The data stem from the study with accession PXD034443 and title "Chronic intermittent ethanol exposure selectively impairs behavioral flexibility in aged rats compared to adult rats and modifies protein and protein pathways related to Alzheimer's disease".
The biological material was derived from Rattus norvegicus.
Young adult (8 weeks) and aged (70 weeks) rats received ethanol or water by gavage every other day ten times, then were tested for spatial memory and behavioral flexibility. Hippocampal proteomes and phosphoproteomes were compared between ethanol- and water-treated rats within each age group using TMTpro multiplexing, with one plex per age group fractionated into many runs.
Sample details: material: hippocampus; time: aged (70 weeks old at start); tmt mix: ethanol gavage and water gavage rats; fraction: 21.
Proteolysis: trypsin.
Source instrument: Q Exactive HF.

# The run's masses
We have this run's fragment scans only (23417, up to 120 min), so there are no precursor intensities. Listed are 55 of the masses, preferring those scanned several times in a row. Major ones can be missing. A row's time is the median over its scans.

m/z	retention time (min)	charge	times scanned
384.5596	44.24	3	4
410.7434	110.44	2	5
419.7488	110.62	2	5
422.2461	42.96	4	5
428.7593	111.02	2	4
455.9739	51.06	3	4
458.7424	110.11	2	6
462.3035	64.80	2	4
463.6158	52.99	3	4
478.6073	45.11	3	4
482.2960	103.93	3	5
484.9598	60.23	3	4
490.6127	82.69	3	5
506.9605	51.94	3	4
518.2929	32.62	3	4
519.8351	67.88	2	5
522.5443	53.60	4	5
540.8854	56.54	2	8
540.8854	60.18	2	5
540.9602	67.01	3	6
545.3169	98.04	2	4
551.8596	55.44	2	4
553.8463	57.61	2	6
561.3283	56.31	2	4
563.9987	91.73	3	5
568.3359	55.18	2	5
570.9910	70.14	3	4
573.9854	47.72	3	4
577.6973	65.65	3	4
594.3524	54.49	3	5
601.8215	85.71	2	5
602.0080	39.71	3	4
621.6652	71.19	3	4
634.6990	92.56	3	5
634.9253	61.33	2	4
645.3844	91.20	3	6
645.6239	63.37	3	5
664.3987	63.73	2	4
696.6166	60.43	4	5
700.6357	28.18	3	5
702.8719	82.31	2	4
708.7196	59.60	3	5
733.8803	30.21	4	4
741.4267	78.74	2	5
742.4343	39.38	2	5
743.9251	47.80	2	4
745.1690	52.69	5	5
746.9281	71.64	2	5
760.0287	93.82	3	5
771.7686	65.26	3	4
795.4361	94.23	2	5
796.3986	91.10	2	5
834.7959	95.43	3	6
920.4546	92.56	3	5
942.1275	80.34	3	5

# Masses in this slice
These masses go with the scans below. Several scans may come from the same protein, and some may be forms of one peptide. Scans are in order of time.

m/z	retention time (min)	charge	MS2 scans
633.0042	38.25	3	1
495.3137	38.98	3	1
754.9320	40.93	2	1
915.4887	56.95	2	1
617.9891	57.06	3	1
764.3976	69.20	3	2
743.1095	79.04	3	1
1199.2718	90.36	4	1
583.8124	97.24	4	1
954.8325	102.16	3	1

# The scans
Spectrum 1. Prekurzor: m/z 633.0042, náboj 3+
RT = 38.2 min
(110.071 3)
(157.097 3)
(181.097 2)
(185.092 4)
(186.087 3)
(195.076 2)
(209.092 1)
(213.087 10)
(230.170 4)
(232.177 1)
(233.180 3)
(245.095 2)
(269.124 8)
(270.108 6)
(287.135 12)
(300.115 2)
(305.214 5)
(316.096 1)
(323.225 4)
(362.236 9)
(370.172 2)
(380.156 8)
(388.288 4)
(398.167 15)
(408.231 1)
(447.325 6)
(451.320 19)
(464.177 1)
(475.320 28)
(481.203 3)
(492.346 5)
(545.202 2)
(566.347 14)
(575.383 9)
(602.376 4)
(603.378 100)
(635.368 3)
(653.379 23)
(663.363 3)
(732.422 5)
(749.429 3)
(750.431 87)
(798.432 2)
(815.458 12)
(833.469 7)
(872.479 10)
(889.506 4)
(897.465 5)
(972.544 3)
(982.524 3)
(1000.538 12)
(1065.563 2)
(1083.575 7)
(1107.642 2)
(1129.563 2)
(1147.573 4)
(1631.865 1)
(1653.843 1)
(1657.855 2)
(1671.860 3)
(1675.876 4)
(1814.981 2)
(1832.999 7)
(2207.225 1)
Fragment assignments: none made
Likeliest peptide: no peptide assigned

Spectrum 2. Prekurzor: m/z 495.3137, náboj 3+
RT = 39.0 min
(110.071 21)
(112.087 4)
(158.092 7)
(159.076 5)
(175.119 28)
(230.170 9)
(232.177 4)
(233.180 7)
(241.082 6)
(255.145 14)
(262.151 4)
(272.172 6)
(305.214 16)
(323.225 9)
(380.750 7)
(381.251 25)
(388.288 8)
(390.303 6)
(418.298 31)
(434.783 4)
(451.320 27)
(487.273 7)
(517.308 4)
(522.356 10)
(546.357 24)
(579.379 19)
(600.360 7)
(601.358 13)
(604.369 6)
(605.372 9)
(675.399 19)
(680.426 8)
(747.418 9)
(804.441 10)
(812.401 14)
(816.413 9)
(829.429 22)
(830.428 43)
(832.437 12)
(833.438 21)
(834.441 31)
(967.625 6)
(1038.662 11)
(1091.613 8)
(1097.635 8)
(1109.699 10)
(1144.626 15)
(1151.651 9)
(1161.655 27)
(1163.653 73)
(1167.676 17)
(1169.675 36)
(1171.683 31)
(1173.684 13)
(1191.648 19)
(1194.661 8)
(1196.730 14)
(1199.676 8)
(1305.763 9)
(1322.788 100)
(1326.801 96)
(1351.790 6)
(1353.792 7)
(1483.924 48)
Fragment assignments:
112.087	imm R-17
158.092	y1-17
175.119	y1
305.214	cleaved tag
434.783	b2^2+
517.308	y5
747.418	y7
967.625	b3
1038.662	b4
1109.699	b5
1196.730	b6
1483.924	precursor
Likeliest peptide: [TMTpro]-K[TMTpro]MVAASIR 90%
Protein: Bleomycin hydrolase (Blmh, P70645)

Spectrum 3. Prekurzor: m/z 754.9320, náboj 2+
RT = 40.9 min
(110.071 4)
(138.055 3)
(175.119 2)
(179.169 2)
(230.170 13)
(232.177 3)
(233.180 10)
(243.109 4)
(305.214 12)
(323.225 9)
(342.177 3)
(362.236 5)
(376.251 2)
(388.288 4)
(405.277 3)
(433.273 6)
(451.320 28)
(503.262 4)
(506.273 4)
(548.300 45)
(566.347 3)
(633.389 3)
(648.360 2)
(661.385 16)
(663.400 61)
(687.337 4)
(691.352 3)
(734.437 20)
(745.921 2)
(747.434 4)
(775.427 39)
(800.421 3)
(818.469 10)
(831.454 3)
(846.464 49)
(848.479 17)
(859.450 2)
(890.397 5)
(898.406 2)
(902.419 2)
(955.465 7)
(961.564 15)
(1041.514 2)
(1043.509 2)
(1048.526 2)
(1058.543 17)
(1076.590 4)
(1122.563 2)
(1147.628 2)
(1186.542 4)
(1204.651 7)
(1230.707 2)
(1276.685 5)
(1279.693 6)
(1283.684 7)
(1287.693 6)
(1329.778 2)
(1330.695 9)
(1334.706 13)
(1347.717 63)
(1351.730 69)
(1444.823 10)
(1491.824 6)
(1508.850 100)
Fragment assignments:
305.214	cleaved tag
362.236	b1
405.277	a2
433.273	b2
451.320	y1
548.300	b3
566.347	y2
633.389	a4
661.385	b4
663.400	y3
734.437	y4
745.921	precursor-18^2+
747.434	a5
775.427	b5
818.469	a6
831.454	y5-17
846.464	b6
848.479	y5
961.564	y6
1041.514	b8-17
1058.543	b8
1076.590	y7
1147.628	y8
1508.850	precursor
Likeliest peptide: [TMTpro]-GADINAPDK[TMTpro] 99%
Protein: Myotrophin (Mtpn, P62775)

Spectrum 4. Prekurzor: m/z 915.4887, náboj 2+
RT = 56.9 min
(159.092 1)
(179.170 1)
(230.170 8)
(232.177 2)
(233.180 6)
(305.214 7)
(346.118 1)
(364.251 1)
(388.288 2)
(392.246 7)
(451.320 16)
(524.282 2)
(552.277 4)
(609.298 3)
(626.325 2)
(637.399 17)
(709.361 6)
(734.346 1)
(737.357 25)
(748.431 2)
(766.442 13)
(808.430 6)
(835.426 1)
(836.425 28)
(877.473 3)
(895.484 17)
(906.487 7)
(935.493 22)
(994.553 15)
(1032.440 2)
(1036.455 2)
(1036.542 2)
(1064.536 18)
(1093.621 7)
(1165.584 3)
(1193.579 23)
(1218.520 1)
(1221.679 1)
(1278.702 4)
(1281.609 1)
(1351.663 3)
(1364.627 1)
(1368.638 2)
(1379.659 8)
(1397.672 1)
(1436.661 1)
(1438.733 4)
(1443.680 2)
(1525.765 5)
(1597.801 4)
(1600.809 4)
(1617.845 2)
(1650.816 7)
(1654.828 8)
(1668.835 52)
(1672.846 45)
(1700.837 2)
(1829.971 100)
Fragment assignments:
159.092	imm W
305.214	cleaved tag
346.118	int C[Carbamidomethyl]GQ
364.251	a1
392.246	b1
451.320	y1
524.282	a2
552.277	b2
609.298	b3
637.399	y2
709.361	a4
737.357	b4
748.431	y3-18
766.442	y3
808.430	a5
836.425	b5
877.473	y4-18
895.484	y4
906.487	precursor-18^2+
935.493	b6
994.553	y5
1036.542	a7
1064.536	b7
1093.621	y6
1165.584	a8
1193.579	b8
1221.679	y7
1278.702	y8
1351.663	a9
1379.659	b9
1438.733	y9
1829.971	precursor
Likeliest peptide: [TMTpro]-SC[Carbamidomethyl]GQVVEEWK[TMTpro] 99%
Protein: Sodium/potassium-transporting ATPase subunit beta-2 (Atp1b2, P13638)

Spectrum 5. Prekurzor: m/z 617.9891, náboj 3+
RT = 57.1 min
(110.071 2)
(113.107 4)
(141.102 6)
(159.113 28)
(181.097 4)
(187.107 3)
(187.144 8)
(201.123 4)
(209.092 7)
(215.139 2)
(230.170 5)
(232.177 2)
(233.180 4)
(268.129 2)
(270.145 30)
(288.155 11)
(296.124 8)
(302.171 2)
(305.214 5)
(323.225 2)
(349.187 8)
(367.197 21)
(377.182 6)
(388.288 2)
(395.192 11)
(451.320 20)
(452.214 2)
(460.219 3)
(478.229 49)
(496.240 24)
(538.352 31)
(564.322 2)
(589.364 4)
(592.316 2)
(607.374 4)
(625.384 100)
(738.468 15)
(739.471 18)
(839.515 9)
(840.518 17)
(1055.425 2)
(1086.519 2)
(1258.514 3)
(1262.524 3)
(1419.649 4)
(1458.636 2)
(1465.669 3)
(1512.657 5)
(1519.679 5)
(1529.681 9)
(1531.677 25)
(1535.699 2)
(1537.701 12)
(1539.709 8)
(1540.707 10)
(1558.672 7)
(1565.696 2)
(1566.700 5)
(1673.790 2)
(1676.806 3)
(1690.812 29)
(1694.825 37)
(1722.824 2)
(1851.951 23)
Fragment assignments: none made
Likeliest peptide: unknown

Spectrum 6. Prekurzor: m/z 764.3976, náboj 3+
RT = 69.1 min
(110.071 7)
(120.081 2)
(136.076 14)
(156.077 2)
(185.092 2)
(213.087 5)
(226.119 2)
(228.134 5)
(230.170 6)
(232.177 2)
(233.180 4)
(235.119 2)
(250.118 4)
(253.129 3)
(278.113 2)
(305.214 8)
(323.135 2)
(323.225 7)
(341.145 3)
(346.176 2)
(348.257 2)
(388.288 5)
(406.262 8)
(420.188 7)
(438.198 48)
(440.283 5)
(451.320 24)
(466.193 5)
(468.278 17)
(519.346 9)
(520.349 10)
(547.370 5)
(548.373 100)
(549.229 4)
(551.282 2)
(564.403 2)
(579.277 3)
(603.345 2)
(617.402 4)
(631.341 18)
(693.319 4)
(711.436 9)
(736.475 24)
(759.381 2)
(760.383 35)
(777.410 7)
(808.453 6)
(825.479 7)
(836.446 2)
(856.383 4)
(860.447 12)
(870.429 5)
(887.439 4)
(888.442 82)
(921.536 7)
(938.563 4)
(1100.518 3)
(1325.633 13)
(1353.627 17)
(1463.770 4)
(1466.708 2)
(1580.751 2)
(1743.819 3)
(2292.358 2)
Fragment assignments:
136.076	imm Y
185.092	int PD-28
213.087	int PD
226.119	int QP
228.134	int LN
250.118	int NY-28
278.113	int NY
305.214	cleaved tag
341.145	int QPD
440.283	a1
451.320	y1
466.193	int PDN[Ammonia-loss]GV
468.278	b1
548.373	y2
579.277	int PDN[Ammonia-loss]GVL
603.345	a2
631.341	b2
711.436	y3
760.383	b3
808.453	y4-17
825.479	y4
860.447	a4
870.429	b4-18
888.442	b4
921.536	y5-17
938.563	y5
1100.518	b6
1325.633	a9
1353.627	b9
1466.708	b10
1580.751	b11
1743.819	b12
Likeliest peptide: [TMTpro]-YYEQPDN[Ammonia-loss]GVLNYPK[TMTpro] 70%; or none of these 30%
Protein: Sodium/potassium-transporting ATPase subunit beta-2 (Atp1b2, P13638), if the peptide is right

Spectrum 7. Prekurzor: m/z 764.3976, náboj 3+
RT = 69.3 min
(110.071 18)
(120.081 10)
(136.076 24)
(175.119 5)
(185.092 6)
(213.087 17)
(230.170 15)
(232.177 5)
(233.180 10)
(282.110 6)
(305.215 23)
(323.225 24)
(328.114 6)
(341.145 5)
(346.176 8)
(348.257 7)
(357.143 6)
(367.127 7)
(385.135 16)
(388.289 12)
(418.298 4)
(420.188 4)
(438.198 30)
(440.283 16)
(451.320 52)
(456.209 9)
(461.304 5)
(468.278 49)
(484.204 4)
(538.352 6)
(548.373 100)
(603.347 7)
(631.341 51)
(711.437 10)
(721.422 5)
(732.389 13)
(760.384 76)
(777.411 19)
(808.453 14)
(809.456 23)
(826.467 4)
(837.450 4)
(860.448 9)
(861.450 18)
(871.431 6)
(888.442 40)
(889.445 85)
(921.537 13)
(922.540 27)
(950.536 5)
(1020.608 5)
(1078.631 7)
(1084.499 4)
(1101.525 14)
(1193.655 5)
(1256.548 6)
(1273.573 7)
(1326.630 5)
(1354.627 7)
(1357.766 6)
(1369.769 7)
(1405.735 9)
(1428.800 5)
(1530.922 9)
Fragment assignments:
136.076	imm Y
185.092	int PD-28
213.087	int PD
305.215	cleaved tag
341.145	int QPD
440.283	a1
451.320	y1
468.278	b1
548.373	y2
603.347	a2
631.341	b2
711.437	y3
732.389	a3
760.384	b3
808.453	y4
860.448	a4
888.442	b4
921.537	y5
1020.608	y6
Likeliest peptide: [TMTpro]-YYEQPDNGVLN[Ammonia-loss]YPK[TMTpro] 75%; or none of these 25%
Protein: Sodium/potassium-transporting ATPase subunit beta-2 (Atp1b2, P13638), if the peptide is right

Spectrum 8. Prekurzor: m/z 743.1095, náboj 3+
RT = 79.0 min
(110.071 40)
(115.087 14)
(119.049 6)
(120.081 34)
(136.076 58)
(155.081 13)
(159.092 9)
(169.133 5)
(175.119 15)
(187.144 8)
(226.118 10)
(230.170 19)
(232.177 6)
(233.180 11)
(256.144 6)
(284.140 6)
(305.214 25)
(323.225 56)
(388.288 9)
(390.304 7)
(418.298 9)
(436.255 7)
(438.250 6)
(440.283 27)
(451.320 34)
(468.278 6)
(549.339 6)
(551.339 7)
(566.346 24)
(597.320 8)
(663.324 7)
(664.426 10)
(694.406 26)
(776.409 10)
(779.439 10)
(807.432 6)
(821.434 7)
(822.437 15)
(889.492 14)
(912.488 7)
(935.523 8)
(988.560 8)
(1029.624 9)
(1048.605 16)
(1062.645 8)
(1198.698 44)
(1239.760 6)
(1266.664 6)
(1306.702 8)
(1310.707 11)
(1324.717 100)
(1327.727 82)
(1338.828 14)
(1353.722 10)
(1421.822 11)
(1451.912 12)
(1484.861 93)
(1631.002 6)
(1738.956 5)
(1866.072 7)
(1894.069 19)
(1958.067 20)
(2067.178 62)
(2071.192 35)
Fragment assignments:
136.076	imm Y
175.119	y1
305.214	cleaved tag
440.283	a1
468.278	b1
597.320	b2
663.324	y5
776.409	y6
889.492	y7
988.560	y8
1029.624	b3
1198.698	y10
1239.760	b5
1338.828	b6
1451.912	b7
1631.002	y11
Likeliest peptide: [TMTpro]-YEK[TMTpro]PLVIILNC[Carbamidomethyl]TR 99%
Protein: Sterile alpha motif domain containing 9 (Samd9, A0A0G2JVW6)

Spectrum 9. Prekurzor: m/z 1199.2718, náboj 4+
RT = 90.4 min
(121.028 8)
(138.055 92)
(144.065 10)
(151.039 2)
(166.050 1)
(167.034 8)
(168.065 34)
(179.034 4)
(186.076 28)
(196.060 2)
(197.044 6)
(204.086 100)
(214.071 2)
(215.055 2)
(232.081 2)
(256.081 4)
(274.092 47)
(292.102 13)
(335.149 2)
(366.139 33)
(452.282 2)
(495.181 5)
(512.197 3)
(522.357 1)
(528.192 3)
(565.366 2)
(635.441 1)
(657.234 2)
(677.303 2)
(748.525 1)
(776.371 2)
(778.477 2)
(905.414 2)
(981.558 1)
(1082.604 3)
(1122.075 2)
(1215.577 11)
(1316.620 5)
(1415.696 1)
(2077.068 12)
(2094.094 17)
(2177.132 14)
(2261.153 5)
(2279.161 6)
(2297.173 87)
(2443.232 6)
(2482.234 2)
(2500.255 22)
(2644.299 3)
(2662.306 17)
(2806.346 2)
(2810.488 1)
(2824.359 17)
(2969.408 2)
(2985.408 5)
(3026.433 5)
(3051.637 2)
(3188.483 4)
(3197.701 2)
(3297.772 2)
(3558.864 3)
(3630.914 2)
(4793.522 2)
Fragment assignments:
138.055	ox HexNAc fragment
144.065	ox HexNAc fragment
168.065	ox HexNAc-2H2O
186.076	ox HexNAc-H2O
204.086	ox HexNAc
274.092	ox NeuAc-H2O
292.102	ox NeuAc
335.149	y2
366.139	ox HexHexNAc
452.282	b1
512.197	ox HexHexNAcFuc
528.192	ox Hex2HexNAc
565.366	b2
657.234	ox HexHexNAcNeuAc
677.303	y5
776.371	y6
778.477	b4
905.414	y7
1215.577	y10
1316.620	y11
1415.696	y12
2094.094	Y0
2297.173	Y1
2443.232	Y1+Fuc
2500.255	Y2
2662.306	Y3
2824.359	Y4
Likeliest peptide: [TMTpro]-FLNVTPNVEVNVEC[Carbamidomethyl]R with an N-glycan of about 2700 Da, composition not settled 90%
Protein: Sodium/potassium-transporting ATPase subunit beta-2 (Atp1b2, P13638)

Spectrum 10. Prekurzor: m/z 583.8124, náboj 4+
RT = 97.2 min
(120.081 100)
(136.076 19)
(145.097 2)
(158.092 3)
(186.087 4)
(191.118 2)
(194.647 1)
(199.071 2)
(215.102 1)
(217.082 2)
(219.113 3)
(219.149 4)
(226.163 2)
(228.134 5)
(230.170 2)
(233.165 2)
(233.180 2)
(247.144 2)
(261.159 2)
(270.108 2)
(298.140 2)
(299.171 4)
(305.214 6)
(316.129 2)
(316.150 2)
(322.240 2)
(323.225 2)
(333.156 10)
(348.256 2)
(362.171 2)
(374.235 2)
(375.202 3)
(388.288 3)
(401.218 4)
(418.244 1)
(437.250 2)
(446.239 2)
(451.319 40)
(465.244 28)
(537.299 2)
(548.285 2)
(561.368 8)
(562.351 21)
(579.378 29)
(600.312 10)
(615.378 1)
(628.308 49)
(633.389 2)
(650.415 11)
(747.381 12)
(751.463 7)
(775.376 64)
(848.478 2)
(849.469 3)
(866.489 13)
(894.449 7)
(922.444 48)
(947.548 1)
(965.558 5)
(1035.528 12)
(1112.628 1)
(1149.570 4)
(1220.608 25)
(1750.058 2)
Fragment assignments:
120.081	imm F
136.076	imm Y
158.092	int NA-28
186.087	int NA
191.118	int AF-28
199.071	int DT-18
215.102	int VD
217.082	int DT
219.113	int AF
219.149	int FV-28
226.163	y1^2+
228.134	int LN
233.165	int FL-28
247.144	int FV
261.159	int FL
298.140	int VDT-18
299.171	int LNA
305.214	cleaved tag
316.150	int VDT
333.156	int NAF
362.171	int FVD
375.202	int FLN
437.250	a1
446.239	int FLNA
451.319	y1
465.244	b1
561.368	y2-18
562.351	y2-17
579.378	y2
600.312	a2
628.308	b2
633.389	y3-17
650.415	y3
747.381	a3
751.463	y4
775.376	b3
848.478	y5-18
849.469	y5-17
866.489	y5
894.449	a4
922.444	b4
947.548	y6-18
965.558	y6
1035.528	b5
1112.628	y7
1149.570	b6
1220.608	b7
Likeliest peptide: [TMTpro]-C[Carbamidomethyl]YFFLNAFVDTAQK[TMTpro] 99%
Protein: Bleomycin hydrolase (Blmh, P70645)

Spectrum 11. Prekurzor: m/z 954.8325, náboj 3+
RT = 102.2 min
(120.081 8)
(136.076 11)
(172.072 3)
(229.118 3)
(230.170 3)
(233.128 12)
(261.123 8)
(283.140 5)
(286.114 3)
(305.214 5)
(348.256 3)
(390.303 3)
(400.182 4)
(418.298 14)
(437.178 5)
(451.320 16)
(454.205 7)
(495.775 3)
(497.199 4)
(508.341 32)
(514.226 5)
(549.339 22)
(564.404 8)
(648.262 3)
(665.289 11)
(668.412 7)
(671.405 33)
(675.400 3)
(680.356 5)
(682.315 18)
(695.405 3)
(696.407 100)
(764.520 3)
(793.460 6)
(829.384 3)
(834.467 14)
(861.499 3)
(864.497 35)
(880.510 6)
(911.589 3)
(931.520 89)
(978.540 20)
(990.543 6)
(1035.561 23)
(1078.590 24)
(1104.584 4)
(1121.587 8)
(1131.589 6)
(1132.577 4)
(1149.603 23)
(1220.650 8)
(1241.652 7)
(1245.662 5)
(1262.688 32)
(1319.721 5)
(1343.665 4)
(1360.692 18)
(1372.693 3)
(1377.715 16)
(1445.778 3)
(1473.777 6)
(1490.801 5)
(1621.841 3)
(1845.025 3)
Fragment assignments:
120.081	imm F
136.076	imm Y
172.072	int NG
229.118	int ID
233.128	int PY-28
261.123	int PY
283.140	int PAN
286.114	int NGN
305.214	cleaved tag
390.303	a1
400.182	int GNID
418.298	b1
451.320	y1
454.205	int PANGN
508.341	y2
549.339	b2
668.412	a3
671.405	y3
696.407	b3
793.460	b4
834.467	y4
864.497	b5
931.520	y5
978.540	b6
1035.561	b7
1078.590	y6
1131.589	b8-18
1132.577	b8-17
1149.603	b8
1241.652	y7
1245.662	b9-17
1262.688	b9
1360.692	b10-17
1372.693	y8
1377.715	b10
1473.777	b11-17
1490.801	b11
1621.841	b12
Likeliest peptide: [TMTpro]-IMFPANGNIDLMYFPYYGK[TMTpro] 99%
Protein: Sodium/potassium-transporting ATPase subunit beta-2 (Atp1b2, P13638)

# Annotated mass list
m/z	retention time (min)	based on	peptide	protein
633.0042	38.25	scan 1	no label	-
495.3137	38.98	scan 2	[TMTpro]-K[TMTpro]MVAASIR	Blmh
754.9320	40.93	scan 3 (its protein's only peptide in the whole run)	[TMTpro]-GADINAPDK[TMTpro]	Mtpn (rests on one peptide)
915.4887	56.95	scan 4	[TMTpro]-SC[Carbamidomethyl]GQVVEEWK[TMTpro]	Atp1b2
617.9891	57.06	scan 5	no label	-
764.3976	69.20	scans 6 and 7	[TMTpro]-YYEQPDNGVLN[Ammonia-loss]YPK[TMTpro] (uncertain)	Atp1b2, if the peptide is right
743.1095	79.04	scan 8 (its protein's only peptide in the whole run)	[TMTpro]-YEK[TMTpro]PLVIILNC[Carbamidomethyl]TR	Samd9 (rests on one peptide)
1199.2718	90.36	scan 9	[TMTpro]-FLNVTPNVEVNVEC[Carbamidomethyl]R with an N-glycan of about 2700 Da, composition not settled	Atp1b2
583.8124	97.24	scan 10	[TMTpro]-C[Carbamidomethyl]YFFLNAFVDTAQK[TMTpro]	Blmh
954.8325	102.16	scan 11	[TMTpro]-IMFPANGNIDLMYFPYYGK[TMTpro]	Atp1b2

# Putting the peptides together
- Scans 2 and 10: 2 peptides of Bleomycin hydrolase (Blmh, P70645). These scans cover residues 111-124 and 310-317 of its 454 residues.
- Scans 4, 9 and 11: 3 peptides of Sodium/potassium-transporting ATPase subunit beta-2 (Atp1b2, P13638). These scans cover residues 9-18, 215-233 and 248-262 of its 290 residues. Scans 6 and 7 may belong here too.